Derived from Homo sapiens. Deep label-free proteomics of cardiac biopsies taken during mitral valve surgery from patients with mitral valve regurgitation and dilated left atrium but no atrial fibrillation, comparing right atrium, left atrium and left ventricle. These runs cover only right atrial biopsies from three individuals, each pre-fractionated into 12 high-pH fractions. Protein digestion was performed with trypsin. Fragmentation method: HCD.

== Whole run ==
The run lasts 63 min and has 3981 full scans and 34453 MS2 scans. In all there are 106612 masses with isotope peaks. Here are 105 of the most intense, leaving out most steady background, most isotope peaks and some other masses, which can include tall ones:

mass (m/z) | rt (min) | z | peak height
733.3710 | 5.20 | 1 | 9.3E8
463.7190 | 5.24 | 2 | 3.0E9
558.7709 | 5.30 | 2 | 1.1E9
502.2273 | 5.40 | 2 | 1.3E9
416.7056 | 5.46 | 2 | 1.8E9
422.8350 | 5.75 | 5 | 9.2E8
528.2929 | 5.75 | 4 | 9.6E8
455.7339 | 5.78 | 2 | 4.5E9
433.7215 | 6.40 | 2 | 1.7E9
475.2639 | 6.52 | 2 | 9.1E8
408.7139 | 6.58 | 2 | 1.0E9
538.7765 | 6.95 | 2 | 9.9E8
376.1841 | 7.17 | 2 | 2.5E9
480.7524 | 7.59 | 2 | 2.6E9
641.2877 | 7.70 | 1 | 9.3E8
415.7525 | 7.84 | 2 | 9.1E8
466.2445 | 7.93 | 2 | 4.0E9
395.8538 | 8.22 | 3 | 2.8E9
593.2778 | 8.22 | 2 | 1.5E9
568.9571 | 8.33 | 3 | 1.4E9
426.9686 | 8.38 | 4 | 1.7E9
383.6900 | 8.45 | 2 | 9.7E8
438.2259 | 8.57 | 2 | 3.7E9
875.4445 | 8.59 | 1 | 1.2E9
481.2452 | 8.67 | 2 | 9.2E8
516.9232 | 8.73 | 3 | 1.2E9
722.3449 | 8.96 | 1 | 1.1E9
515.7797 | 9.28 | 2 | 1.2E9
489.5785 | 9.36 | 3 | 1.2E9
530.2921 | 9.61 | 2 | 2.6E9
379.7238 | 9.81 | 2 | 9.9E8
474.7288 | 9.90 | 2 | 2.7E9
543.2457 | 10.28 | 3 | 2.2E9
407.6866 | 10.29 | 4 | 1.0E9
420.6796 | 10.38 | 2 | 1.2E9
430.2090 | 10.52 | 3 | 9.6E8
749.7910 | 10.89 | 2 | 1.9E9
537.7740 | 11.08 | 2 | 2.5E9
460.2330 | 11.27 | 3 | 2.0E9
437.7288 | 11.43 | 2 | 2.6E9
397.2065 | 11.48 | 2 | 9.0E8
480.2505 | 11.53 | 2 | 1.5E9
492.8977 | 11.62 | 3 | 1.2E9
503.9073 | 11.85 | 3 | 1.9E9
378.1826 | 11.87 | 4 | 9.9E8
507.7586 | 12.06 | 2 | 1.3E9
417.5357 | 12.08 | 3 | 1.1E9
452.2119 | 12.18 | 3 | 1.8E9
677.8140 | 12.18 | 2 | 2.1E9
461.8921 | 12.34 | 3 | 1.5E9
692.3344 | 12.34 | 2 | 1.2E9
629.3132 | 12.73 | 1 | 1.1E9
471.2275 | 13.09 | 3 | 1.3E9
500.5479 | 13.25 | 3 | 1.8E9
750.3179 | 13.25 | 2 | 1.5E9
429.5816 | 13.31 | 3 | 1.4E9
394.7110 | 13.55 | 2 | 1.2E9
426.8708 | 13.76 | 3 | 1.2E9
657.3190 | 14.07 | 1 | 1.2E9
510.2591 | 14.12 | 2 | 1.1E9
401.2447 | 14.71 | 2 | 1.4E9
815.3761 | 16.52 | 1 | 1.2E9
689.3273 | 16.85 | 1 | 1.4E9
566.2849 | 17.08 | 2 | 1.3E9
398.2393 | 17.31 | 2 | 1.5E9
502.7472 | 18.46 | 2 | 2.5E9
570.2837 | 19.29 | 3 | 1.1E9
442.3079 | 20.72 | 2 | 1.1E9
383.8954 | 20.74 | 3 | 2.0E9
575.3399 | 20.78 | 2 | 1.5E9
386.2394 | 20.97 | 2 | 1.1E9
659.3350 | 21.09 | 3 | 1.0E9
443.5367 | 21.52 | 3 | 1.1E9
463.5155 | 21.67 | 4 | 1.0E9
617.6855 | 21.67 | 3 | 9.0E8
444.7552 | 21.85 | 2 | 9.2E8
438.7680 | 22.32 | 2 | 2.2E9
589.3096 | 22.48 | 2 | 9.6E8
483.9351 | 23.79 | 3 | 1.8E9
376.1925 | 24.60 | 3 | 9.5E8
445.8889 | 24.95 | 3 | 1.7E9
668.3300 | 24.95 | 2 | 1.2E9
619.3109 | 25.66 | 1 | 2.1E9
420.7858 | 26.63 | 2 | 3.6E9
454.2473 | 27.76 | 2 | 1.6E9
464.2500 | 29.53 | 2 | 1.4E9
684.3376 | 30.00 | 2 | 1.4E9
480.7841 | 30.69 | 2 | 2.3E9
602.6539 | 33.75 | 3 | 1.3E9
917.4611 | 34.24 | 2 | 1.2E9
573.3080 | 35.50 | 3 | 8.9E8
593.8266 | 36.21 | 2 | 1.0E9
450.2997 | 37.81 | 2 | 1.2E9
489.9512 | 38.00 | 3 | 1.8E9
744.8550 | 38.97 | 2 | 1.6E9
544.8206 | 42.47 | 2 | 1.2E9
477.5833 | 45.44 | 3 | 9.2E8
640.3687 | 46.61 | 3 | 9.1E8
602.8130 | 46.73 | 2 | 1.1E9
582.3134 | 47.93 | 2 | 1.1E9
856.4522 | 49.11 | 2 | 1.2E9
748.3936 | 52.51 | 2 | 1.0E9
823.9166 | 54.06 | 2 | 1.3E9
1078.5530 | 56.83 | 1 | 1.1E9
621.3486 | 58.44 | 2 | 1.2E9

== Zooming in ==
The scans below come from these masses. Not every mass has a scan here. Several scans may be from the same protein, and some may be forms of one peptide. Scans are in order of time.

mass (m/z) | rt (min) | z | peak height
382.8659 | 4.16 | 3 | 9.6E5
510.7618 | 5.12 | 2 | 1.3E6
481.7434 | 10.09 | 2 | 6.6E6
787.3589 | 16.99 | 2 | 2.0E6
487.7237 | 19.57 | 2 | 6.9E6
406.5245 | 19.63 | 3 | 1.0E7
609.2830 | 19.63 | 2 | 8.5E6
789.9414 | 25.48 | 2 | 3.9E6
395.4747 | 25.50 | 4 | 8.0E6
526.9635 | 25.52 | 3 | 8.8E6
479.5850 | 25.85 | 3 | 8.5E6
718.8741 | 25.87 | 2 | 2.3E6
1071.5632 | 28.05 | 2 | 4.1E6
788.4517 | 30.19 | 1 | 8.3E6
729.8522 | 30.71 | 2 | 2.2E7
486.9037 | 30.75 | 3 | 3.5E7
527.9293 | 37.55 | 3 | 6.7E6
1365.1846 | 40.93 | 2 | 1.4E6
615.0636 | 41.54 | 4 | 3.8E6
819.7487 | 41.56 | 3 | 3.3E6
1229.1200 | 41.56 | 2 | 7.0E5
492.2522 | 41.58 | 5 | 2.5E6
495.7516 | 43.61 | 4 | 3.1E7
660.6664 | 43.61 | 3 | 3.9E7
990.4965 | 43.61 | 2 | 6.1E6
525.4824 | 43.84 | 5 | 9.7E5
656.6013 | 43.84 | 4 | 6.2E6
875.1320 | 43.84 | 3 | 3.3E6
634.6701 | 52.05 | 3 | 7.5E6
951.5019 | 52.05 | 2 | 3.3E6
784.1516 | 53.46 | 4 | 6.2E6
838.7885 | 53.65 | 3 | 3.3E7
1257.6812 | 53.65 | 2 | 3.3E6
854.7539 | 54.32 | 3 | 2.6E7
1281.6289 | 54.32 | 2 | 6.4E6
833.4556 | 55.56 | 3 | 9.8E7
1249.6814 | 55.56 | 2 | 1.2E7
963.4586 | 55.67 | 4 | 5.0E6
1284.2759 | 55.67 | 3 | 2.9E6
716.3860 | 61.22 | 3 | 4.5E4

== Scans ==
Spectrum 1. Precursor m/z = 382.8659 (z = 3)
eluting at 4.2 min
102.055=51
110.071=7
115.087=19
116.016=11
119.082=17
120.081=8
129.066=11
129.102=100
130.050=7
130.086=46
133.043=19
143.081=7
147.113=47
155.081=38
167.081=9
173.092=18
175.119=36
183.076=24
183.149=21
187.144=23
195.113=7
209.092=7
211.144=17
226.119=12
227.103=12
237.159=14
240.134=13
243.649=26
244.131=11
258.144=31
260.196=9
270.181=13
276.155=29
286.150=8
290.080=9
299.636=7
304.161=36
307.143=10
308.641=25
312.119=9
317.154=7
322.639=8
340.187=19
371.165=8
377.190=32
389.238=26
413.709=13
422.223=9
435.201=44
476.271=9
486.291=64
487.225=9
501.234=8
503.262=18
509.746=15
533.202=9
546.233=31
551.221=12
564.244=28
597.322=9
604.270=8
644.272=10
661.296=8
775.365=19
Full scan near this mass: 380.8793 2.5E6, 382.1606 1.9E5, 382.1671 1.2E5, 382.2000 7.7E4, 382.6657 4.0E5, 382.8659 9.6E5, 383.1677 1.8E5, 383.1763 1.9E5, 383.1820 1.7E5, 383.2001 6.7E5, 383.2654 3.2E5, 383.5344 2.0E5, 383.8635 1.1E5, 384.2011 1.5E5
Proposed sequence: KDKC(cam)EPLEK
Confidence: 0.99
Fragment ions:
* 147.113 = y(1)
* 276.155 = y(2)
* 389.238 = y(3)
* 486.291 = y(4)
* 243.649 = y(4)^2+
* 775.365 = y(6)
* 509.746 = y(8)^2+
* 244.131 = b(2)
* 661.296 = b(5)
* 129.102 = y(1)-H2O
* 130.086 = y(1)-NH3
* 258.144 = y(2)-H2O
* 597.322 = y(5)-H2O
* 501.234 = y(8)-NH3^2+
* 226.119 = b(2)-H2O
* 227.103 = b(2)-NH3
* 644.272 = b(5)-NH3
* 322.639 = b(5)-NH3^2+
* 371.165 = b(6)-NH3^2+
* 377.190 = prec-NH3^3+
* 340.187 = internal-EPL
* 533.202 = internal-DKC(cam)E
* 102.055 = Imm-E
* 133.043 = Imm-C(cam)

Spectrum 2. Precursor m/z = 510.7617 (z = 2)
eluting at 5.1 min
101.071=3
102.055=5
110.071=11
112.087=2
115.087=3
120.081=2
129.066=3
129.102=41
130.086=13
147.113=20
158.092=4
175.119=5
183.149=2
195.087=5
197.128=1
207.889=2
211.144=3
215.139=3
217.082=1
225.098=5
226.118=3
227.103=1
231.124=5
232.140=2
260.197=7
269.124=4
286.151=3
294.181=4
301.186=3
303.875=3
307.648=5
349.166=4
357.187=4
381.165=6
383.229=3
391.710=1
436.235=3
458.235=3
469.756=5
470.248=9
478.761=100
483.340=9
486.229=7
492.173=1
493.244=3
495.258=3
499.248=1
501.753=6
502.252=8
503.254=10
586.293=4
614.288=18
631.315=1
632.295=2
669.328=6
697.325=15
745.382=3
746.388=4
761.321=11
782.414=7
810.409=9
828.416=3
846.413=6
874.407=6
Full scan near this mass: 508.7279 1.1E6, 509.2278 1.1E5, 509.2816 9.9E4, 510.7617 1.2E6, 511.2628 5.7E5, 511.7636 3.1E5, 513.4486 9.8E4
Proposed sequence: RAEEQM(ox)LK
Confidence: 0.98
Fragment ions:
* 147.113 = y(1)
* 260.197 = y(2)
* 357.187 = b(3)
* 486.229 = b(4)
* 614.288 = b(5)
* 307.648 = b(5)^2+
* 761.321 = b(6)
* 381.165 = b(6)^2+
* 874.407 = b(7)
* 129.102 = y(1)-H2O
* 130.086 = y(1)-NH3
* 697.325 = b(6)-CH4SO
* 810.409 = b(7)-CH4SO
* 458.235 = a(4)
* 586.293 = a(5)
* 846.413 = a(7)
* 478.761 = prec-CH4SO^2+
* 501.753 = prec-H2O^2+
* 101.071 = Imm-Q
* 102.055 = Imm-E
* 112.087 = Imm-R-NH3

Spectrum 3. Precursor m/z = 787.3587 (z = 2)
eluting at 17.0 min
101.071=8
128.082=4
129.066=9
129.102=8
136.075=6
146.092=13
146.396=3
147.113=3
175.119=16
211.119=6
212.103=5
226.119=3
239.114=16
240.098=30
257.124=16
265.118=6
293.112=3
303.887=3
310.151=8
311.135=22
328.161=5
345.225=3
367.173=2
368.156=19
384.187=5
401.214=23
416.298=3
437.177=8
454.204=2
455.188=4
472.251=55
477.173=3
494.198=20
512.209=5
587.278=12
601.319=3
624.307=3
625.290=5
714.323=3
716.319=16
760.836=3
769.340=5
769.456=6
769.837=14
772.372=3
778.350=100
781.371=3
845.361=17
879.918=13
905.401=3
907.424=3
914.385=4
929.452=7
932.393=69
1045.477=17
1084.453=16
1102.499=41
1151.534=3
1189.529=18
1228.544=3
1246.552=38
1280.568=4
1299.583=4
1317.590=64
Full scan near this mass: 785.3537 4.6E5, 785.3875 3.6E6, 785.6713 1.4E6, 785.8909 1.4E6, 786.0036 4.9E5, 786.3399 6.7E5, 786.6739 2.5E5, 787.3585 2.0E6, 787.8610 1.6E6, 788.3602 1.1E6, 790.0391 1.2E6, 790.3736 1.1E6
Proposed sequence: QQAGSGLSEEDAPER
Confidence: 0.99
Fragment ions:
* 175.119 = y(1)
* 401.214 = y(3)
* 472.251 = y(4)
* 587.278 = y(5)
* 716.319 = y(6)
* 845.361 = y(7)
* 932.393 = y(8)
* 1045.477 = y(9)
* 1102.499 = y(10)
* 1189.529 = y(11)
* 1246.552 = y(12)
* 1317.590 = y(13)
* 257.124 = b(2)
* 328.161 = b(3)
* 384.187 = y(3)-NH3
* 914.385 = y(8)-H2O
* 1228.544 = y(12)-H2O
* 1299.583 = y(13)-H2O
* 714.323 = y(14)-H2O^2+
* 239.114 = b(2)-H2O
* 240.098 = b(2)-NH3
* 310.151 = b(3)-H2O
* 311.135 = b(3)-NH3
* 367.173 = b(4)-H2O
* 368.156 = b(4)-NH3
* 454.204 = b(5)-H2O
* 455.188 = b(5)-NH3
* 512.209 = b(6)-NH3
* 624.307 = b(7)-H2O
* 625.290 = b(7)-NH3
* 1084.453 = b(11)-H2O
* 101.071 = a(1)
* 778.350 = prec-H2O^2+
* 129.066 = internal-AG

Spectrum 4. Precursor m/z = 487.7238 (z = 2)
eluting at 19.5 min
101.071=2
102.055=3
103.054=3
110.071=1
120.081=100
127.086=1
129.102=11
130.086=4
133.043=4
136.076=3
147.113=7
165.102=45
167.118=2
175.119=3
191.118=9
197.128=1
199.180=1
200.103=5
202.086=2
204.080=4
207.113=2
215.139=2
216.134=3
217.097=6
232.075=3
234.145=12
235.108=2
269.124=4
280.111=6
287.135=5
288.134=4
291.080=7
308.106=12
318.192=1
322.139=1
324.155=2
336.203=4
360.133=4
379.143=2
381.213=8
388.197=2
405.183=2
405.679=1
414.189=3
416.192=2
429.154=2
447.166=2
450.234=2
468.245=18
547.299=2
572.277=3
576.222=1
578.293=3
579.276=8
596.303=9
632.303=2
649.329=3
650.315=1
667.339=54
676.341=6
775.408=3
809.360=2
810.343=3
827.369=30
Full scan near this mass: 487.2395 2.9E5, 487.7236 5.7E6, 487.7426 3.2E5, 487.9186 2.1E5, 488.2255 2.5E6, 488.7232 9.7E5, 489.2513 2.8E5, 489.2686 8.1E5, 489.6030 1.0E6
Proposed sequence: FC(cam)AQSFSK
Confidence: 0.99
Fragment ions:
* 147.113 = y(1)
* 234.145 = y(2)
* 381.213 = y(3)
* 468.245 = y(4)
* 596.303 = y(5)
* 667.339 = y(6)
* 827.369 = y(7)
* 414.189 = y(7)^2+
* 308.106 = b(2)
* 379.143 = b(3)
* 129.102 = y(1)-H2O
* 130.086 = y(1)-NH3
* 216.134 = y(2)-H2O
* 450.234 = y(4)-H2O
* 578.293 = y(5)-H2O
* 579.276 = y(5)-NH3
* 649.329 = y(6)-H2O
* 650.315 = y(6)-NH3
* 809.360 = y(7)-H2O
* 810.343 = y(7)-NH3
* 405.183 = y(7)-H2O^2+
* 405.679 = y(7)-NH3^2+
* 576.222 = b(5)-H2O
* 280.111 = a(2)
* 200.103 = internal-AQ
* 204.080 = internal-C(cam)A-CO
* 207.113 = internal-SF-CO
* 217.097 = internal-SF-H2O
* 232.075 = internal-C(cam)A
* 235.108 = internal-SF
* 269.124 = internal-AQS-H2O
* 287.135 = internal-AQS
* 322.139 = internal-SFS
* 360.133 = internal-C(cam)AQ
* 447.166 = internal-C(cam)AQS
* 101.071 = Imm-Q
* 120.081 = Imm-F
* 133.043 = Imm-C(cam)

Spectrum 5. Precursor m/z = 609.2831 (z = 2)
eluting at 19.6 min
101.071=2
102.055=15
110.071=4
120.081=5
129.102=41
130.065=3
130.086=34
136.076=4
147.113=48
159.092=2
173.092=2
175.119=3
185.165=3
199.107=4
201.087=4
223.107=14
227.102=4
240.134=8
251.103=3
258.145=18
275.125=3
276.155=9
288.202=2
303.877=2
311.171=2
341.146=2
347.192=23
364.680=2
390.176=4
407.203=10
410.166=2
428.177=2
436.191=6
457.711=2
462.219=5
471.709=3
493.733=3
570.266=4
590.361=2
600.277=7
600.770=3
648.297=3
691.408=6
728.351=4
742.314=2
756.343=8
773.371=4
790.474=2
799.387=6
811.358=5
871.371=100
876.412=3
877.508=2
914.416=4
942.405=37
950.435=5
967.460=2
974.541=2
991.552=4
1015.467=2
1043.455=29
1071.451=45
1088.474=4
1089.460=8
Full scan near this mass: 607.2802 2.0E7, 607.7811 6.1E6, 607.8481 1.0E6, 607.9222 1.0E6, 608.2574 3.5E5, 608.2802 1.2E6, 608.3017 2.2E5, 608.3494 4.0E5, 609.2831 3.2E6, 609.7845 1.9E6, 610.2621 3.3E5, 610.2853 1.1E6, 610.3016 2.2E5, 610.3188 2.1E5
Proposed sequence: SYRYWDAEK
Confidence: 0.99
Fragment ions:
* 147.113 = y(1)
* 276.155 = y(2)
* 347.192 = y(3)
* 462.219 = y(4)
* 648.297 = y(5)
* 811.358 = y(6)
* 967.460 = y(7)
* 251.103 = b(2)
* 407.203 = b(3)
* 570.266 = b(4)
* 756.343 = b(5)
* 871.371 = b(6)
* 436.191 = b(6)^2+
* 942.405 = b(7)
* 471.709 = b(7)^2+
* 1071.451 = b(8)
* 129.102 = y(1)-H2O
* 130.086 = y(1)-NH3
* 258.145 = y(2)-H2O
* 950.435 = y(7)-NH3
* 390.176 = b(3)-NH3
* 223.107 = a(2)
* 728.351 = a(5)
* 914.416 = a(7)
* 1043.455 = a(8)
* 600.277 = prec-H2O^2+
* 600.770 = prec-NH3^2+
* 173.092 = internal-AE-CO
* 201.087 = internal-AE
* 102.055 = Imm-E
* 136.076 = Imm-Y
* 159.092 = Imm-W

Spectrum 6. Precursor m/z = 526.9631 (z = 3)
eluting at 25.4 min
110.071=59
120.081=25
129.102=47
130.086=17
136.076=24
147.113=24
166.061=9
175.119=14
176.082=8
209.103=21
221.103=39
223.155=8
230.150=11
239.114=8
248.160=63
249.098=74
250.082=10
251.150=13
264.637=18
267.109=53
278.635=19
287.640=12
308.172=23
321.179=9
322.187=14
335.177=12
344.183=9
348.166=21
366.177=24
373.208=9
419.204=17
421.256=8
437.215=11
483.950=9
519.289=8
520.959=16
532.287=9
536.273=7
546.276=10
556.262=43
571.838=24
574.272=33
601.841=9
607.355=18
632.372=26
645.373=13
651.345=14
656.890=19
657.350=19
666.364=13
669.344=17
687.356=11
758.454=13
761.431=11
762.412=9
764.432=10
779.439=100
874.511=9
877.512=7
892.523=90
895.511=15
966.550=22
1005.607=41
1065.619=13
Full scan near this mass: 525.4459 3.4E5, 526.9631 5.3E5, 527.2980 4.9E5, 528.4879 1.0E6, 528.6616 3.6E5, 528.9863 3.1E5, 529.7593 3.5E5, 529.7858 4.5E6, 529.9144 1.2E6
Proposed sequence: EHVAHLLFLRDTK
Confidence: 0.99
Fragment ions:
* 147.113 = y(1)
* 248.160 = y(2)
* 519.289 = y(4)
* 632.372 = y(5)
* 779.439 = y(6)
* 892.523 = y(7)
* 1005.607 = y(8)
* 571.838 = y(9)^2+
* 607.355 = y(10)^2+
* 656.890 = y(11)^2+
* 483.950 = y(12)^3+
* 267.109 = b(2)
* 366.177 = b(3)
* 437.215 = b(4)
* 574.272 = b(5)
* 287.640 = b(5)^2+
* 687.356 = b(6)
* 344.183 = b(6)^2+
* 666.364 = b(11)^2+
* 129.102 = y(1)-H2O
* 130.086 = y(1)-NH3
* 230.150 = y(2)-H2O
* 761.431 = y(6)-H2O
* 762.412 = y(6)-NH3
* 874.511 = y(7)-H2O
* 249.098 = b(2)-H2O
* 348.166 = b(3)-H2O
* 419.204 = b(4)-H2O
* 556.262 = b(5)-H2O
* 278.635 = b(5)-H2O^2+
* 669.344 = b(6)-H2O
* 335.177 = b(6)-H2O^2+
* 239.114 = a(2)
* 546.276 = a(5)
* 520.959 = prec-H2O^3+
* 209.103 = internal-AH
* 223.155 = internal-HL-CO
* 251.150 = internal-HL
* 308.172 = internal-HVA
* 322.187 = internal-AHL
* 421.256 = internal-VAHL
* 532.287 = internal-FLRD
* 110.071 = Imm-H
* 120.081 = Imm-F

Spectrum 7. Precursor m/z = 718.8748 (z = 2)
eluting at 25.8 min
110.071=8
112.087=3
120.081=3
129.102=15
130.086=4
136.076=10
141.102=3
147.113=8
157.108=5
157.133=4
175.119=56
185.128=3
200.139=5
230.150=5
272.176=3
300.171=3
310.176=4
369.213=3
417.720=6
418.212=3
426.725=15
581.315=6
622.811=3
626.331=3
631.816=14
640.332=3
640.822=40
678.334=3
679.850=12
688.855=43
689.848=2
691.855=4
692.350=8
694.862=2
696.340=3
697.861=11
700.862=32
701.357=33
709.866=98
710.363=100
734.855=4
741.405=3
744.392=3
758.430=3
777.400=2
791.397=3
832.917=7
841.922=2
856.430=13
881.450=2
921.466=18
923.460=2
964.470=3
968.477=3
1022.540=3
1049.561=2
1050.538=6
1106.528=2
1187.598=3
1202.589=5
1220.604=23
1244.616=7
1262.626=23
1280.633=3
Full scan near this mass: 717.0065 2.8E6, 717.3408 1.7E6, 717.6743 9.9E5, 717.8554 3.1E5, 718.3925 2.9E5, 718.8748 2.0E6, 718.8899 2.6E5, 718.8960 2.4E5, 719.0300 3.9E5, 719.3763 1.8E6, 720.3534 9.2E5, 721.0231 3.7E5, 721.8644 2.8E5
Proposed sequence: LWGIDRDSYRR
Confidence: 0.95
Fragment ions:
* 175.119 = y(1)
* 581.315 = y(4)
* 696.340 = y(5)
* 426.725 = y(6)^2+
* 300.171 = b(2)
* 741.405 = b(6)
* 856.430 = b(7)
* 1106.528 = b(9)
* 1262.626 = b(10)
* 631.816 = b(10)^2+
* 157.108 = y(1)-H2O
* 678.334 = y(5)-H2O
* 417.720 = y(6)-H2O^2+
* 418.212 = y(6)-NH3^2+
* 1244.616 = b(10)-H2O
* 622.811 = b(10)-H2O^2+
* 272.176 = a(2)
* 709.866 = prec-H2O^2+
* 710.363 = prec-NH3^2+
* 112.087 = Imm-R-NH3
* 136.076 = Imm-Y

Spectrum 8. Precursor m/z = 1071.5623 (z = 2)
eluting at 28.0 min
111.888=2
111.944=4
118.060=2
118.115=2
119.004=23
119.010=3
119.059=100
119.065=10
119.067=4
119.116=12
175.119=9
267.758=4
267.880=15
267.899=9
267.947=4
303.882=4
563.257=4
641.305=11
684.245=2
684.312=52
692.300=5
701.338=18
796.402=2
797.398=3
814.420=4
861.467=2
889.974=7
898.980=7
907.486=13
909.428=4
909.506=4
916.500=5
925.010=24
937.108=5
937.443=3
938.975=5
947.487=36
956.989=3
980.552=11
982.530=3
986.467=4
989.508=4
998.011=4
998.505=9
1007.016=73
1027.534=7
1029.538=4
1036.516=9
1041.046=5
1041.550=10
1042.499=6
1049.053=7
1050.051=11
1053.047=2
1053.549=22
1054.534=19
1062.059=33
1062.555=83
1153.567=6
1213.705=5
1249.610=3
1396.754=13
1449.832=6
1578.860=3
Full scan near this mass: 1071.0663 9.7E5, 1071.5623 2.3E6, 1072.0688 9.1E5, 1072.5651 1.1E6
Proposed sequence: YEGGREHVAHLLFLRDTK selected as M+1
Confidence: 0.60
Fragment ions:
* 1213.705 = y(10)
* 1449.832 = y(12)
* 1578.860 = y(13)
* 925.010 = y(16)^2+
* 563.257 = b(5)
* 692.300 = b(6)
* 1249.610 = b(11)
* 889.974 = b(15)^2+
* 947.487 = b(16)^2+
* 998.011 = b(17)^2+
* 916.500 = y(16)-NH3^2+
* 938.975 = b(16)-NH3^2+
* 1062.059 = prec-H2O^2+
* 1062.555 = prec-NH3^2+
* 998.505 = b(17)^2+ 13C

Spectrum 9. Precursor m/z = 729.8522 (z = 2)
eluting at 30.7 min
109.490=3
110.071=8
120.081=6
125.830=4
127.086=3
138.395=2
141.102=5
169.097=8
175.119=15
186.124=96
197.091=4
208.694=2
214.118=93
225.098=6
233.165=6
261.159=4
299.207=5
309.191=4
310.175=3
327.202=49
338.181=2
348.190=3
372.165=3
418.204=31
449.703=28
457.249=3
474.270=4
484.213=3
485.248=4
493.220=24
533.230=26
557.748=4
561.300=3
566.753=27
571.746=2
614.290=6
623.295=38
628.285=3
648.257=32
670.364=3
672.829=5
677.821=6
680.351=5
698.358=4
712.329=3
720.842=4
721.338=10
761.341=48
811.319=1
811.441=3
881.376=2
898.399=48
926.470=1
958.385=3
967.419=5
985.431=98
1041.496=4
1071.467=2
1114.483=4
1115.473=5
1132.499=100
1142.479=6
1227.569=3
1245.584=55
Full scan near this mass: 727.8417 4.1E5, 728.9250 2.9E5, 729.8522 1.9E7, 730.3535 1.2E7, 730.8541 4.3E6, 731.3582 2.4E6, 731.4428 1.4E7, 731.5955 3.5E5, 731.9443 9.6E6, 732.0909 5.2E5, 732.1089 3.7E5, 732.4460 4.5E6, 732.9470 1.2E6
Proposed sequence: NVLFSHLDDNER
Confidence: 0.99
Fragment ions:
* 175.119 = y(1)
* 418.204 = y(3)
* 533.230 = y(4)
* 648.257 = y(5)
* 761.341 = y(6)
* 898.399 = y(7)
* 449.703 = y(7)^2+
* 985.431 = y(8)
* 493.220 = y(8)^2+
* 1132.499 = y(9)
* 566.753 = y(9)^2+
* 1245.584 = y(10)
* 623.295 = y(10)^2+
* 672.829 = y(11)^2+
* 214.118 = b(2)
* 327.202 = b(3)
* 474.270 = b(4)
* 561.300 = b(5)
* 698.358 = b(6)
* 811.441 = b(7)
* 926.470 = b(8)
* 1041.496 = b(9)
* 372.165 = y(6)-H2O^2+
* 881.376 = y(7)-NH3
* 967.419 = y(8)-H2O
* 484.213 = y(8)-H2O^2+
* 1114.483 = y(9)-H2O
* 1115.473 = y(9)-NH3
* 557.748 = y(9)-H2O^2+
* 1227.569 = y(10)-H2O
* 614.290 = y(10)-H2O^2+
* 197.091 = b(2)-NH3
* 309.191 = b(3)-H2O
* 310.175 = b(3)-NH3
* 680.351 = b(6)-H2O
* 186.124 = a(2)
* 299.207 = a(3)
* 670.364 = a(6)
* 720.842 = prec-H2O^2+
* 721.338 = prec-NH3^2+
* 225.098 = internal-SH
* 233.165 = internal-LF-CO
* 261.159 = internal-LF
* 338.181 = internal-SHL
* 348.190 = internal-LFS
* 485.248 = internal-LFSH
* 110.071 = Imm-H
* 120.081 = Imm-F

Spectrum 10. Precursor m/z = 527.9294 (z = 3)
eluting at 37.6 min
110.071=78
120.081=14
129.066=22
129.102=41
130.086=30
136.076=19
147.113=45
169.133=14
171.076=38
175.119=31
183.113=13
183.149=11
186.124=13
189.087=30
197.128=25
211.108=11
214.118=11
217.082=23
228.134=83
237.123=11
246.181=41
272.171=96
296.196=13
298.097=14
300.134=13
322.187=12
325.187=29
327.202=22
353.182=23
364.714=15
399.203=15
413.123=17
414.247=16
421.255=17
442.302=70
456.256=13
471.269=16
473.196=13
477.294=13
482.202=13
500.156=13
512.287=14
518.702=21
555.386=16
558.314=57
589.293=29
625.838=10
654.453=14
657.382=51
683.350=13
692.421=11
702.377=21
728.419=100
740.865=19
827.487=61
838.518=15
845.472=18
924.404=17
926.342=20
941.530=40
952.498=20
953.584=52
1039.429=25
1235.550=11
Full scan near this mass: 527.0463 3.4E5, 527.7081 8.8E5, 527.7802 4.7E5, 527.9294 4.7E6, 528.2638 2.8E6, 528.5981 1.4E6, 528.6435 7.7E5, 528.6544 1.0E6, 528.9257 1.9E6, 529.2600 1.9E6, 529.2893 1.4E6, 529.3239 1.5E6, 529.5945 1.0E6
Proposed sequence: TDDC(cam)HPW(ox)VLPVVK
Confidence: 0.70
Other candidates: TDDC(cam)HP(ox)WVLPVVK, 0.05
The site of the modification is ambiguous.
Fragment ions for the first candidate:
* 147.113 = y(1)
* 246.181 = y(2)
* 442.302 = y(4)
* 555.386 = y(5)
* 654.453 = y(6)
* 953.584 = y(8)
* 477.294 = y(8)^2+
* 625.838 = y(10)^2+
* 683.350 = y(11)^2+
* 740.865 = y(12)^2+
* 217.082 = b(2)
* 129.102 = y(1)-H2O
* 130.086 = y(1)-NH3
* 189.087 = a(2)
* 296.196 = internal-PVV
* 399.203 = internal-PW(ox)V
* 413.123 = internal-DC(cam)H
* 512.287 = internal-PW(ox)VL
* 110.071 = Imm-H

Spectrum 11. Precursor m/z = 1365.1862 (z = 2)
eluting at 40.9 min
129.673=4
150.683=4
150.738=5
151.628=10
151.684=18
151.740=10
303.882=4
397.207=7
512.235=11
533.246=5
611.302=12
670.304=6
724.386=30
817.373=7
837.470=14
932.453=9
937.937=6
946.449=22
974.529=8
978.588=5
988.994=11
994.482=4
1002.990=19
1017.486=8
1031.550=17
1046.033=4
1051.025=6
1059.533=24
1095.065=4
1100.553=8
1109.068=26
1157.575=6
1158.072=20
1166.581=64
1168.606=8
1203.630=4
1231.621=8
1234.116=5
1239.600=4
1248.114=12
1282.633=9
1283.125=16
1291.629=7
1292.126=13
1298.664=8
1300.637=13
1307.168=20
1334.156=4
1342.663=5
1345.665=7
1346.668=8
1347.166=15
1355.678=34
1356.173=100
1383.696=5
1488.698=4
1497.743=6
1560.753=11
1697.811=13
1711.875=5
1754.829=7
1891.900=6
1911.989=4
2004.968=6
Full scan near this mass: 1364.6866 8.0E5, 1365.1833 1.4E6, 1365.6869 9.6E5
Proposed sequence: DRFNHFSLTLNTNHGHILVDYSK selected as M+1
Confidence: 0.99
Fragment ions:
* 397.207 = y(3)
* 512.235 = y(4)
* 611.302 = y(5)
* 724.386 = y(6)
* 837.470 = y(7)
* 974.529 = y(8)
* 1031.550 = y(9)
* 1168.606 = y(10)
* 1383.696 = y(12)
* 1497.743 = y(13)
* 1711.875 = y(15)
* 1911.989 = y(17)
* 1307.168 = y(22)^2+
* 533.246 = b(4)
* 670.304 = b(5)
* 817.373 = b(6)
* 1017.486 = b(8)
* 1231.621 = b(10)
* 1345.665 = b(11)
* 1560.753 = b(13)
* 1697.811 = b(14)
* 1754.829 = b(15)
* 1891.900 = b(16)
* 946.449 = b(16)^2+
* 2004.968 = b(17)
* 1002.990 = b(17)^2+
* 1059.533 = b(18)^2+
* 1109.068 = b(19)^2+
* 1166.581 = b(20)^2+
* 1248.114 = b(21)^2+
* 1291.629 = b(22)^2+
* 1298.664 = y(22)-NH3^2+
* 937.937 = b(16)-NH3^2+
* 994.482 = b(17)-NH3^2+
* 1051.025 = b(18)-NH3^2+
* 1100.553 = b(19)-NH3^2+
* 1157.575 = b(20)-H2O^2+
* 1158.072 = b(20)-NH3^2+
* 1239.600 = b(21)-NH3^2+
* 1283.125 = b(22)-NH3^2+
* 1203.630 = a(10)
* 1355.678 = prec-H2O^2+
* 1356.173 = prec-NH3^2+
* 1292.126 = b(22)^2+ 13C
* 1346.668 = b(11) 13C

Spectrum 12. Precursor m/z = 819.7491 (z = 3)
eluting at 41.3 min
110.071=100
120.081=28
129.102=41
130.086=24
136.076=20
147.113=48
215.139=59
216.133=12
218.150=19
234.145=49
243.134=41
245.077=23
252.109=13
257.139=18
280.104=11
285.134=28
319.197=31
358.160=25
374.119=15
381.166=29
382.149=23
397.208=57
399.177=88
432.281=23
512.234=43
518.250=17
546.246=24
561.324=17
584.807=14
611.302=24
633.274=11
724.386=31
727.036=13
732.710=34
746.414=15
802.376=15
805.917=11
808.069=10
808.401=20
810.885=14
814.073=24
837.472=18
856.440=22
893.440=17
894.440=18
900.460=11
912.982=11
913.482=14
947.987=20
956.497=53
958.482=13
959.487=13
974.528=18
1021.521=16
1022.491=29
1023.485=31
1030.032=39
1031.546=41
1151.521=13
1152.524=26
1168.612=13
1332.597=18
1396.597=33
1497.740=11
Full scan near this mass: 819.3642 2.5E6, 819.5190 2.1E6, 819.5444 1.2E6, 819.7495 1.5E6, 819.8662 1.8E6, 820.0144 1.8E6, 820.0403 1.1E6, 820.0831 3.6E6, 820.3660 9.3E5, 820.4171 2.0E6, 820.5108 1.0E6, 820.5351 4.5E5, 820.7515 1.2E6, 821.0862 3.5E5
Proposed sequence: FNHFSLTLNTNHGHILVDYSK
Confidence: 0.99
Fragment ions:
* 147.113 = y(1)
* 234.145 = y(2)
* 397.208 = y(3)
* 512.234 = y(4)
* 611.302 = y(5)
* 724.386 = y(6)
* 837.472 = y(7)
* 974.528 = y(8)
* 1031.546 = y(9)
* 1168.612 = y(10)
* 584.807 = y(10)^2+
* 1497.740 = y(13)
* 805.917 = y(14)^2+
* 856.440 = y(15)^2+
* 912.982 = y(16)^2+
* 956.497 = y(17)^2+
* 1030.032 = y(18)^2+
* 732.710 = y(19)^3+
* 399.177 = b(3)
* 546.246 = b(4)
* 633.274 = b(5)
* 810.885 = b(14)^2+
* 129.102 = y(1)-H2O
* 130.086 = y(1)-NH3
* 216.133 = y(2)-H2O
* 947.987 = y(17)-NH3^2+
* 1021.521 = y(18)-NH3^2+
* 381.166 = b(3)-H2O
* 382.149 = b(3)-NH3
* 802.376 = b(14)-NH3^2+
* 518.250 = a(4)
* 814.073 = prec-NH3^3+
* 215.139 = internal-LT
* 252.109 = internal-NH
* 257.139 = internal-HF-CO
* 285.134 = internal-HF
* 110.071 = Imm-H
* 120.081 = Imm-F
* 136.076 = Imm-Y
* 913.482 = y(16)^2+ 13C
Likely also present: LEDEEEM(ox)NAELTAK (2+, m/z 819.36): y(2) 218.150, b(2) 243.134, y(3) 319.197, b(3) 358.160, y(4) 432.281, y(5) 561.324, y(8) 893.440, y(10) 1151.521

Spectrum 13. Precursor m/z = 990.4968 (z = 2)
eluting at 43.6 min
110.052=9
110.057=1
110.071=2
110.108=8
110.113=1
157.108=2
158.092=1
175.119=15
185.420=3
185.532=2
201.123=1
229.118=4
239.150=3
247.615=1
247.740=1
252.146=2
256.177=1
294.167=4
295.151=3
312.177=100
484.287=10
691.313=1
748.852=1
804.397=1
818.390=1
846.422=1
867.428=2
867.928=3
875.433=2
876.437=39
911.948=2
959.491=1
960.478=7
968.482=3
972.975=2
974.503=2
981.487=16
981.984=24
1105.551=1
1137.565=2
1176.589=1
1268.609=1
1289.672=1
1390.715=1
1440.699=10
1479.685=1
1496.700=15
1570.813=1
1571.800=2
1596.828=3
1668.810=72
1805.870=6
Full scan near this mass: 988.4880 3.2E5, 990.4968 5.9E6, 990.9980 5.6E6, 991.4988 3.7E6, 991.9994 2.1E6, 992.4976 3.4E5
Proposed sequence: VEVRPMMYVALTYDHR
Confidence: 0.99
Fragment ions:
* 175.119 = y(1)
* 312.177 = y(2)
* 691.313 = y(5)
* 804.397 = y(6)
* 875.433 = y(7)
* 974.503 = y(8)
* 1137.565 = y(9)
* 1268.609 = y(10)
* 1496.700 = y(12)
* 748.852 = y(12)^2+
* 876.437 = y(14)^2+
* 229.118 = b(2)
* 484.287 = b(4)
* 1105.551 = b(9)
* 1176.589 = b(10)
* 1289.672 = b(11)
* 1390.715 = b(12)
* 1668.810 = b(14)
* 1805.870 = b(15)
* 157.108 = y(1)-H2O
* 158.092 = y(1)-NH3
* 294.167 = y(2)-H2O
* 295.151 = y(2)-NH3
* 1479.685 = y(12)-NH3
* 818.390 = y(13)-NH3^2+
* 867.428 = y(14)-H2O^2+
* 867.928 = y(14)-NH3^2+
* 201.123 = a(2)
* 981.487 = prec-H2O^2+
* 981.984 = prec-NH3^2+
* 256.177 = internal-VR
* 110.071 = Imm-H

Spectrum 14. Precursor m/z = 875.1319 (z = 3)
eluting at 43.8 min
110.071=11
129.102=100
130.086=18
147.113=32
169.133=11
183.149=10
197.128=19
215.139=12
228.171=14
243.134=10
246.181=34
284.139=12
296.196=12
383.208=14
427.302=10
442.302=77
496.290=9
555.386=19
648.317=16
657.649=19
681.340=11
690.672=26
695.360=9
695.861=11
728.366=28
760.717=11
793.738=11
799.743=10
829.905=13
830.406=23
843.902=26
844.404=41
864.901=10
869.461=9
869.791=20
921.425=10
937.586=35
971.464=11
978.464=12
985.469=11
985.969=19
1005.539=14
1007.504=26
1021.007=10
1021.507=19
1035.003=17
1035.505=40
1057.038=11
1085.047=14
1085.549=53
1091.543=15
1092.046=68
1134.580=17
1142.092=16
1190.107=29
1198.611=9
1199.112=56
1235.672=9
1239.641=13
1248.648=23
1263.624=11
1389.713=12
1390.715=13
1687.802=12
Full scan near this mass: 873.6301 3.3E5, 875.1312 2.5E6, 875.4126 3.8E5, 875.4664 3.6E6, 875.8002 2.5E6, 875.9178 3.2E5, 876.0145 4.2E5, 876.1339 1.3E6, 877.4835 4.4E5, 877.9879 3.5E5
Proposed sequence: KVNLGVGAYRTDDC(cam)HPWVLPVVK
Confidence: 0.90
Fragment ions:
* 147.113 = y(1)
* 246.181 = y(2)
* 442.302 = y(4)
* 555.386 = y(5)
* 937.586 = y(8)
* 1085.047 = y(19)^2+
* 1198.611 = y(21)^2+
* 228.171 = b(2)
* 1389.713 = b(13)
* 695.360 = b(13)^2+
* 843.902 = b(15)^2+
* 985.469 = b(17)^2+
* 1035.003 = b(18)^2+
* 1091.543 = b(19)^2+
* 129.102 = y(1)-H2O
* 130.086 = y(1)-NH3
* 1190.107 = y(21)-NH3^2+
* 1239.641 = y(22)-NH3^2+
* 869.461 = prec-NH3^3+
* 296.196 = internal-PVV
* 383.208 = internal-PWV
* 496.290 = internal-PWVL
* 110.071 = Imm-H
* 695.861 = b(13)^2+ 13C
* 844.404 = b(15)^2+ 13C
* 869.791 = prec-NH3^3+ 13C
* 985.969 = b(17)^2+ 13C
* 1035.505 = b(18)^2+ 13C
* 1390.715 = b(13) 13C

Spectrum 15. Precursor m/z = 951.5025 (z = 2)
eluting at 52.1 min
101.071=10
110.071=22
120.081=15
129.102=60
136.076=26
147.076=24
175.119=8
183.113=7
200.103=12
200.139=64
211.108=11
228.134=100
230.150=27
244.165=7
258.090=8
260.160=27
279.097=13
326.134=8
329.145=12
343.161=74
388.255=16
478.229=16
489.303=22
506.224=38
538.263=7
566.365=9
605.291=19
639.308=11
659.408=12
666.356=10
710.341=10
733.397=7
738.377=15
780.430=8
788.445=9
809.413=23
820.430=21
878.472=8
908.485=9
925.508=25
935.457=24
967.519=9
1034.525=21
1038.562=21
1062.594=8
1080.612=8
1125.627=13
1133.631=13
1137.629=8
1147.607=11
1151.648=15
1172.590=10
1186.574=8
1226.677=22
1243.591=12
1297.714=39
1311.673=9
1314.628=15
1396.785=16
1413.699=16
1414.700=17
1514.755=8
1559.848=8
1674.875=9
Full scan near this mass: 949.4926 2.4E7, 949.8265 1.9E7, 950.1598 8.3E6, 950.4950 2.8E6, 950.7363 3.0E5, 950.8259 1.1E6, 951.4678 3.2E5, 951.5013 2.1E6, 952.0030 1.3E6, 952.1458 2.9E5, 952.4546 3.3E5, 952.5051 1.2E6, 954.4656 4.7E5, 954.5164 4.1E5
Proposed sequence: NLDYVATSIHEAVTKIQ
Confidence: 0.99
Fragment ions:
* 147.076 = y(1)
* 260.160 = y(2)
* 388.255 = y(3)
* 489.303 = y(4)
* 659.408 = y(6)
* 788.445 = y(7)
* 925.508 = y(8)
* 1125.627 = y(10)
* 1226.677 = y(11)
* 1297.714 = y(12)
* 1396.785 = y(13)
* 1559.848 = y(14)
* 780.430 = y(14)^2+
* 1674.875 = y(15)
* 228.134 = b(2)
* 343.161 = b(3)
* 506.224 = b(4)
* 605.291 = b(5)
* 1243.591 = b(11)
* 1314.628 = b(12)
* 1413.699 = b(13)
* 1514.755 = b(14)
* 878.472 = b(16)^2+
* 908.485 = y(8)-NH3
* 211.108 = b(2)-NH3
* 326.134 = b(3)-NH3
* 200.139 = a(2)
* 478.229 = a(4)
* 230.150 = internal-TK
* 279.097 = internal-DY
* 101.071 = Imm-Q
* 110.071 = Imm-H
* 136.076 = Imm-Y
* 1414.700 = b(13) 13C

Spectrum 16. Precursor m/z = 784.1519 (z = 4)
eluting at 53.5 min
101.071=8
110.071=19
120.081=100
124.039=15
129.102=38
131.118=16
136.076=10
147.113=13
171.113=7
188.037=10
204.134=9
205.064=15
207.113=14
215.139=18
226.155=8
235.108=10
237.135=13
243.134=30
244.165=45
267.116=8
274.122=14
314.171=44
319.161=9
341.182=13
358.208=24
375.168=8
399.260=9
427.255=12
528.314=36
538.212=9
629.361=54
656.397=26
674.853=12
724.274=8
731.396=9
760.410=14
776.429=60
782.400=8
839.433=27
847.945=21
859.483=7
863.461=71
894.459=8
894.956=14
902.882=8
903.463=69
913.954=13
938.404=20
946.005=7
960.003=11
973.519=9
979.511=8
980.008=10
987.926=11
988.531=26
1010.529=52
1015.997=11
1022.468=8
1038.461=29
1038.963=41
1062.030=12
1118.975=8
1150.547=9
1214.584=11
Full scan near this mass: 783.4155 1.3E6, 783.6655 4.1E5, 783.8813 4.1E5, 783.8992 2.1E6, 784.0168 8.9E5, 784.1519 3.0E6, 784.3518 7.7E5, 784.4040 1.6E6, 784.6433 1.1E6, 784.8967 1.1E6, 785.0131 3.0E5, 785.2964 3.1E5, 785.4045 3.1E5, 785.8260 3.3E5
Proposed sequence: LEALKTPGTWNHITDQIGM(ox)FSFTGLNPK selected as M+1
Confidence: 0.99
Fragment ions:
* 147.113 = y(1)
* 244.165 = y(2)
* 358.208 = y(3)
* 528.314 = y(5)
* 629.361 = y(6)
* 776.429 = y(7)
* 863.461 = y(8)
* 1010.529 = y(9)
* 1214.584 = y(11)
* 243.134 = b(2)
* 314.171 = b(3)
* 427.255 = b(4)
* 656.397 = b(6)
* 674.853 = b(12)^2+
* 731.396 = b(13)^2+
* 839.433 = b(15)^2+
* 903.463 = b(16)^2+
* 960.003 = b(17)^2+
* 1062.030 = b(19)^2+
* 129.102 = y(1)-H2O
* 226.155 = y(2)-H2O
* 341.182 = y(3)-NH3
* 894.459 = b(16)-H2O^2+
* 894.956 = b(16)-NH3^2+
* 979.511 = b(18)-H2O^2+
* 980.008 = b(18)-NH3^2+
* 215.139 = a(2)
* 399.260 = a(4)
* 171.113 = internal-IG
* 205.064 = internal-GM(ox)
* 207.113 = internal-FS-CO
* 235.108 = internal-FS
* 101.071 = Imm-Q
* 110.071 = Imm-H
* 120.081 = Imm-F

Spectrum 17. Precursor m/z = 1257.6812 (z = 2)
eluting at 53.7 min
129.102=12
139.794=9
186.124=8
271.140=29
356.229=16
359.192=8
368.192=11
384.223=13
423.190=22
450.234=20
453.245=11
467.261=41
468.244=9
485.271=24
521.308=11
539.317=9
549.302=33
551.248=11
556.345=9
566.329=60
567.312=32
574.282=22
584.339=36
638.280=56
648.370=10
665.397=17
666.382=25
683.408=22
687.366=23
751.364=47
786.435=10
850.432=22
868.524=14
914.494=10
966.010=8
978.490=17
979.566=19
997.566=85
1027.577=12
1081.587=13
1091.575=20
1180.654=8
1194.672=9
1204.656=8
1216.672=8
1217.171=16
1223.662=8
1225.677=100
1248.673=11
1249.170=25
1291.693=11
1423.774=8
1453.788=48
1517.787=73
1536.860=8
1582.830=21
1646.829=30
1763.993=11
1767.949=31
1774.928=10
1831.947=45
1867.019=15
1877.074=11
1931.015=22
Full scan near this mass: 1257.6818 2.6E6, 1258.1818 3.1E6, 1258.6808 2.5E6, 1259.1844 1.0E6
Proposed sequence: VGNLTVVGKEPESILQVLSQM(ox)EK
Confidence: 0.99
Fragment ions:
* 423.190 = y(3)
* 551.248 = y(4)
* 638.280 = y(5)
* 751.364 = y(6)
* 850.432 = y(7)
* 978.490 = y(8)
* 1091.575 = y(9)
* 1204.656 = y(10)
* 1291.693 = y(11)
* 1517.787 = y(13)
* 1646.829 = y(14)
* 1774.928 = y(15)
* 1831.947 = y(16)
* 1931.015 = y(17)
* 966.010 = y(17)^2+
* 271.140 = b(3)
* 384.223 = b(4)
* 485.271 = b(5)
* 584.339 = b(6)
* 683.408 = b(7)
* 868.524 = b(9)
* 997.566 = b(10)
* 1223.662 = b(12)
* 1423.774 = b(14)
* 1536.860 = b(15)
* 1763.993 = b(17)
* 1877.074 = b(18)
* 359.192 = y(3)-CH4SO
* 574.282 = y(5)-CH4SO
* 687.366 = y(6)-CH4SO
* 786.435 = y(7)-CH4SO
* 914.494 = y(8)-CH4SO
* 1027.577 = y(9)-CH4SO
* 1453.788 = y(13)-CH4SO
* 1582.830 = y(14)-CH4SO
* 1767.949 = y(16)-CH4SO
* 1867.019 = y(17)-CH4SO
* 467.261 = b(5)-H2O
* 468.244 = b(5)-NH3
* 566.329 = b(6)-H2O
* 567.312 = b(6)-NH3
* 665.397 = b(7)-H2O
* 666.382 = b(7)-NH3
* 129.102 = a(2)
* 356.229 = a(4)
* 556.345 = a(6)
* 1225.677 = prec-CH4SO^2+
* 1248.673 = prec-H2O^2+
* 1249.170 = prec-NH3^2+
* 186.124 = internal-GK

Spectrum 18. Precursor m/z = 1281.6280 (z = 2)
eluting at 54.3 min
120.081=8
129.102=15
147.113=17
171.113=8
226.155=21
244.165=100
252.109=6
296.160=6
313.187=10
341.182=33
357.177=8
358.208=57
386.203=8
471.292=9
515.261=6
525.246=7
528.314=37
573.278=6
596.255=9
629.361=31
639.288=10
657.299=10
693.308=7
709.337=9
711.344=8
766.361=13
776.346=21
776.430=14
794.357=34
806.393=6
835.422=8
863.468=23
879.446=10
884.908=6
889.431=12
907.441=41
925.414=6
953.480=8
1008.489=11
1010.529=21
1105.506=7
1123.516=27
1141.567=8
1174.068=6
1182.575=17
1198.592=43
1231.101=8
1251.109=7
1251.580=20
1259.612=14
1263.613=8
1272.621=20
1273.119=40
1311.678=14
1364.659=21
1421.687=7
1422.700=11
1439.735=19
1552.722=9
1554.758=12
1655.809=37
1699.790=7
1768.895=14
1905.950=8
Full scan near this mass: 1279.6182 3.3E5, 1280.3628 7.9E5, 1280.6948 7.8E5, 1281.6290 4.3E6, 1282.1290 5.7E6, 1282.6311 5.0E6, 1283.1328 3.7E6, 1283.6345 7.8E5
Proposed sequence: TPGTWNHITDQIGMFSFTGLNPK
Confidence: 0.99
Fragment ions:
* 147.113 = y(1)
* 244.165 = y(2)
* 358.208 = y(3)
* 471.292 = y(4)
* 528.314 = y(5)
* 629.361 = y(6)
* 776.430 = y(7)
* 863.468 = y(8)
* 1010.529 = y(9)
* 1141.567 = y(10)
* 1198.592 = y(11)
* 1311.678 = y(12)
* 1439.735 = y(13)
* 1554.758 = y(14)
* 1655.809 = y(15)
* 1768.895 = y(16)
* 1905.950 = y(17)
* 953.480 = y(17)^2+
* 1182.575 = y(21)^2+
* 1231.101 = y(22)^2+
* 357.177 = b(4)
* 657.299 = b(6)
* 794.357 = b(7)
* 907.441 = b(8)
* 1008.489 = b(9)
* 1123.516 = b(10)
* 1251.580 = b(11)
* 1364.659 = b(12)
* 1421.687 = b(13)
* 711.344 = b(13)^2+
* 1552.722 = b(14)
* 1699.790 = b(15)
* 129.102 = y(1)-H2O
* 226.155 = y(2)-H2O
* 341.182 = y(3)-NH3
* 1422.700 = y(13)-NH3
* 1174.068 = y(21)-NH3^2+
* 525.246 = b(5)-H2O
* 639.288 = b(6)-H2O
* 776.346 = b(7)-H2O
* 889.431 = b(8)-H2O
* 1105.506 = b(10)-H2O
* 884.908 = b(16)-H2O^2+
* 171.113 = a(2)
* 766.361 = a(7)
* 879.446 = a(8)
* 1272.621 = prec-H2O^2+
* 1273.119 = prec-NH3^2+
* 252.109 = internal-NH
* 386.203 = internal-TGLN
* 693.308 = internal-PGTWNH
* 120.081 = Imm-F

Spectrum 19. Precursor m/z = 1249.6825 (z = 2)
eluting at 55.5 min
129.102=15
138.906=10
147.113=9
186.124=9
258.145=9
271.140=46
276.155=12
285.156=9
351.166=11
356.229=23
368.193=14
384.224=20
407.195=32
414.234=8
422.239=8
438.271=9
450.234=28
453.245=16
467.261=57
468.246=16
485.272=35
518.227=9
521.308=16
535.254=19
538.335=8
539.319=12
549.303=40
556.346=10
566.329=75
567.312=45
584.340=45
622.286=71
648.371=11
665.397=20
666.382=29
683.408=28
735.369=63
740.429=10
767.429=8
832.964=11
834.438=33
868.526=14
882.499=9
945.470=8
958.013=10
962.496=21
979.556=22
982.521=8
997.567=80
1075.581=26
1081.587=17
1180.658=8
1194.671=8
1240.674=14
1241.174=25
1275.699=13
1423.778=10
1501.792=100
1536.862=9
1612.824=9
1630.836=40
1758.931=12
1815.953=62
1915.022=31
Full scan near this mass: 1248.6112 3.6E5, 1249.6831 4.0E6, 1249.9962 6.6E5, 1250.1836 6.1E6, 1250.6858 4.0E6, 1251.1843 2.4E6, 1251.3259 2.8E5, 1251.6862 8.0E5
Relative to scan 17, this peptide measures about 16.00 Da lighter. The peaks in common include scan 17's b(4), b(5), b(6), b(7), b(9), b(10), b(14) and b(15). Moved by the same mass: scan 17's y(3) to 407.195, y(4) to 535.254, y(5) to 622.286, y(6) to 735.369, y(7) to 834.438.
Proposed sequence: VGNLTVVGKEPESILQVLSQMEK
Confidence: 0.99
Fragment ions:
* 147.113 = y(1)
* 276.155 = y(2)
* 407.195 = y(3)
* 535.254 = y(4)
* 622.286 = y(5)
* 735.369 = y(6)
* 834.438 = y(7)
* 962.496 = y(8)
* 1075.581 = y(9)
* 1275.699 = y(11)
* 1501.792 = y(13)
* 1630.836 = y(14)
* 1758.931 = y(15)
* 1815.953 = y(16)
* 1915.022 = y(17)
* 958.013 = y(17)^2+
* 271.140 = b(3)
* 384.224 = b(4)
* 485.272 = b(5)
* 584.340 = b(6)
* 683.408 = b(7)
* 740.429 = b(8)
* 868.526 = b(9)
* 997.567 = b(10)
* 1423.778 = b(14)
* 1536.862 = b(15)
* 832.964 = b(16)^2+
* 882.499 = b(17)^2+
* 258.145 = y(2)-H2O
* 518.227 = y(4)-NH3
* 945.470 = y(8)-NH3
* 1612.824 = y(14)-H2O
* 467.261 = b(5)-H2O
* 468.246 = b(5)-NH3
* 566.329 = b(6)-H2O
* 567.312 = b(6)-NH3
* 665.397 = b(7)-H2O
* 666.382 = b(7)-NH3
* 979.556 = b(10)-H2O
* 129.102 = a(2)
* 356.229 = a(4)
* 556.346 = a(6)
* 1240.674 = prec-H2O^2+
* 1241.174 = prec-NH3^2+
* 186.124 = internal-GK
* 285.156 = internal-GNL
* 414.234 = internal-VGKE

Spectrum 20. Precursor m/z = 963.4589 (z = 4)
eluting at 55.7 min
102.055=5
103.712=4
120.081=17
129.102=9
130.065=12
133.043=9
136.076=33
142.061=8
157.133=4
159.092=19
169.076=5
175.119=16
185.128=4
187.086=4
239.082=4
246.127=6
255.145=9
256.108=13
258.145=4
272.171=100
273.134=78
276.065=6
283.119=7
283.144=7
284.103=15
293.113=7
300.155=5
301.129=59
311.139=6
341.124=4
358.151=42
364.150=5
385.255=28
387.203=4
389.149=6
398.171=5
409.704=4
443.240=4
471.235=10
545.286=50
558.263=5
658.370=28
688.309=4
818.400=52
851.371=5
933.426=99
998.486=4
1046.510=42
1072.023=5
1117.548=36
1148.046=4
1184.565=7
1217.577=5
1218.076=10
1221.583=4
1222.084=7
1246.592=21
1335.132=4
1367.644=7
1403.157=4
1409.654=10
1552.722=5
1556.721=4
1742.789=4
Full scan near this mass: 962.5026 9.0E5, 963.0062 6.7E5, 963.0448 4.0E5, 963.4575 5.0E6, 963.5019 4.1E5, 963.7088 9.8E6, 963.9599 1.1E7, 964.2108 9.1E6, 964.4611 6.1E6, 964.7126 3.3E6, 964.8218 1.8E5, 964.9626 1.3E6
Proposed sequence: NWGLSFYADKPETTKEQLGEFYEALDC(cam)LC(cam)IPR
Confidence: 0.99
Fragment ions:
* 175.119 = y(1)
* 272.171 = y(2)
* 385.255 = y(3)
* 545.286 = y(4)
* 658.370 = y(5)
* 818.400 = y(6)
* 409.704 = y(6)^2+
* 933.426 = y(7)
* 1046.510 = y(8)
* 1117.548 = y(9)
* 1246.592 = y(10)
* 1409.654 = y(11)
* 1556.721 = y(12)
* 1742.789 = y(14)
* 1222.084 = y(20)^2+
* 1335.132 = y(22)^2+
* 301.129 = b(2)
* 358.151 = b(3)
* 471.235 = b(4)
* 558.263 = b(5)
* 1148.046 = b(20)^2+
* 1221.583 = b(21)^2+
* 1367.644 = b(23)^2+
* 1403.157 = b(24)^2+
* 255.145 = y(2)-NH3
* 283.119 = b(2)-H2O
* 284.103 = b(2)-NH3
* 341.124 = b(3)-NH3
* 688.309 = b(6)-NH3
* 851.371 = b(7)-NH3
* 273.134 = a(2)
* 443.240 = a(4)
* 157.133 = internal-AL-CO
* 185.128 = internal-AL
* 258.145 = internal-KE
* 276.065 = internal-DC(cam)
* 283.144 = internal-FY-CO
* 293.113 = internal-YE
* 300.155 = internal-LGE
* 311.139 = internal-FY
* 364.150 = internal-YEA
* 387.203 = internal-LC(cam)I
* 389.149 = internal-LDC(cam)
* 398.171 = internal-SFY
* 102.055 = Imm-E
* 120.081 = Imm-F
* 133.043 = Imm-C(cam)
* 136.076 = Imm-Y
* 159.092 = Imm-W

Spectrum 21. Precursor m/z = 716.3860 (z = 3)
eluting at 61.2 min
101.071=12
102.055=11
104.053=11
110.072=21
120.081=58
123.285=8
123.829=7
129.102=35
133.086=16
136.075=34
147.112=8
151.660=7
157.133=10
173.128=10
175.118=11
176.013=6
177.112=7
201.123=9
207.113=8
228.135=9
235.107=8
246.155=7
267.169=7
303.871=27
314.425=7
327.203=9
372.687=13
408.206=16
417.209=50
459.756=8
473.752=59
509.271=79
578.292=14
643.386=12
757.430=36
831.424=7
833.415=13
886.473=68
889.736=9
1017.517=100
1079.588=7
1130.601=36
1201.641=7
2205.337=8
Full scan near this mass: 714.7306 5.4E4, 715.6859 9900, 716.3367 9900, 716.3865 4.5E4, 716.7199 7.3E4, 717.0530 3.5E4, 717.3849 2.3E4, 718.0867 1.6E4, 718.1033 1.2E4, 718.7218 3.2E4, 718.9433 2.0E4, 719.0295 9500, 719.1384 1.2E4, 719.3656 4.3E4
Proposed sequence: no confident match

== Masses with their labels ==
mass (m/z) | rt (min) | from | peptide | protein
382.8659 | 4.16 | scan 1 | KDKC(cam)EPLEK | ORM2 (or a close relative)
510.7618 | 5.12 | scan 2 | RAEEQM(ox)LK | EIF3A
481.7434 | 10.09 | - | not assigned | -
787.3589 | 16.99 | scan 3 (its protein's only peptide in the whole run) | QQAGSGLSEEDAPER | SCN5A (rests on one peptide)
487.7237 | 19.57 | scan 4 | FC(cam)AQSFSK | GOT1
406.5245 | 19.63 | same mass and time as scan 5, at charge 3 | SYRYWDAEK | GOT1
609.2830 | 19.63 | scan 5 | SYRYWDAEK | GOT1
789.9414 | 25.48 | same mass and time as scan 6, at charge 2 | EHVAHLLFLRDTK | ORM2
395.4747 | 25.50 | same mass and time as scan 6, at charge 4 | EHVAHLLFLRDTK | ORM2
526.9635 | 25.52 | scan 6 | EHVAHLLFLRDTK | ORM2
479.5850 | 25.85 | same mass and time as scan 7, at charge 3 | LWGIDRDSYRR | PRKAR1A (or a close relative)
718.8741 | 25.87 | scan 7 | LWGIDRDSYRR | PRKAR1A (or a close relative)
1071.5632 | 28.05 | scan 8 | YEGGREHVAHLLFLRDTK selected as M+1 (uncertain) | ORM2, if the peptide is right
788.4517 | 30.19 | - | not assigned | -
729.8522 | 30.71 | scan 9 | NVLFSHLDDNER | PRKAR1A
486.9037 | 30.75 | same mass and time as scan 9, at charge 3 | NVLFSHLDDNER | PRKAR1A
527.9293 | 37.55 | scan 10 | TDDC(cam)HPW(ox)VLPVVK (uncertain) | GOT1, if the peptide is right
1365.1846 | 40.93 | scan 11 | DRFNHFSLTLNTNHGHILVDYSK selected as M+1 | GPI
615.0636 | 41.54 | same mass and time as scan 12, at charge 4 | FNHFSLTLNTNHGHILVDYSK | GPI
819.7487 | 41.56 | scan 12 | FNHFSLTLNTNHGHILVDYSK | GPI
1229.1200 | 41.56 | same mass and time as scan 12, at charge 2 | FNHFSLTLNTNHGHILVDYSK | GPI
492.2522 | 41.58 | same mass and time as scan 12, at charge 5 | FNHFSLTLNTNHGHILVDYSK | GPI
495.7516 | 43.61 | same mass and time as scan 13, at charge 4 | VEVRPMMYVALTYDHR | DLST
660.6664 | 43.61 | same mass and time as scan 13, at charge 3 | VEVRPMMYVALTYDHR | DLST
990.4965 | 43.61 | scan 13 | VEVRPMMYVALTYDHR | DLST
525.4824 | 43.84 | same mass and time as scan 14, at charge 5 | KVNLGVGAYRTDDC(cam)HPWVLPVVK | GOT1
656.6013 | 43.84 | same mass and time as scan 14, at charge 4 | KVNLGVGAYRTDDC(cam)HPWVLPVVK | GOT1
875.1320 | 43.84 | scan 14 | KVNLGVGAYRTDDC(cam)HPWVLPVVK | GOT1
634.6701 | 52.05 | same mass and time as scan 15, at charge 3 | NLDYVATSIHEAVTKIQ | GOT1
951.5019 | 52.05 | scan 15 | NLDYVATSIHEAVTKIQ | GOT1
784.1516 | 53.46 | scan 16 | LEALKTPGTWNHITDQIGM(ox)FSFTGLNPK selected as M+1 | GOT1
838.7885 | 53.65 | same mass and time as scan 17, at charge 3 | VGNLTVVGKEPESILQVLSQM(ox)EK | GOT1
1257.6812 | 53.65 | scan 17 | VGNLTVVGKEPESILQVLSQM(ox)EK | GOT1
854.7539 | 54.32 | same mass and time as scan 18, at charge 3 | TPGTWNHITDQIGMFSFTGLNPK | GOT1
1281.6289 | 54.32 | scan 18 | TPGTWNHITDQIGMFSFTGLNPK | GOT1
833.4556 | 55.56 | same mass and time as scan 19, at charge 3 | VGNLTVVGKEPESILQVLSQMEK | GOT1
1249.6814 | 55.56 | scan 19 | VGNLTVVGKEPESILQVLSQMEK | GOT1
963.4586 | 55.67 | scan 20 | NWGLSFYADKPETTKEQLGEFYEALDC(cam)LC(cam)IPR | ORM2
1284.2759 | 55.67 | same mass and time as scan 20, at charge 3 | NWGLSFYADKPETTKEQLGEFYEALDC(cam)LC(cam)IPR | ORM2
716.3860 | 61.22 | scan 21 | not assigned | -

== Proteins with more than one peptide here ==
- Scans 1, 6 and 20: 3 peptides of Alpha-1-acid glycoprotein 2 (ORM2, P19652). These scans cover residues 114-126, 139-170 and 180-188 of its 201 residues. 1 of the peptides could also come from a close relative. Scan 8 may belong here too.
- Scans 4, 5, 14, 15, 16, 17, 18 and 19: 7 peptides of Aspartate aminotransferase, cytoplasmic (GOT1, P17174). These scans cover residues 33-55, 158-166, 252-259, 268-290, 342-369 and 397-413 of its 413 residues. Scan 10 may belong here too.
- Scans 7 and 9: 2 peptides of cAMP-dependent protein kinase type I-alpha regulatory subunit (PRKAR1A, P10644). These scans cover residues 135-146 and 223-233 of its 381 residues. 1 of the peptides could also come from a close relative.
- Scans 11 and 12: 2 peptides of Glucose-6-phosphate isomerase (GPI, P06744). These scans cover residues 35-57 of its 558 residues.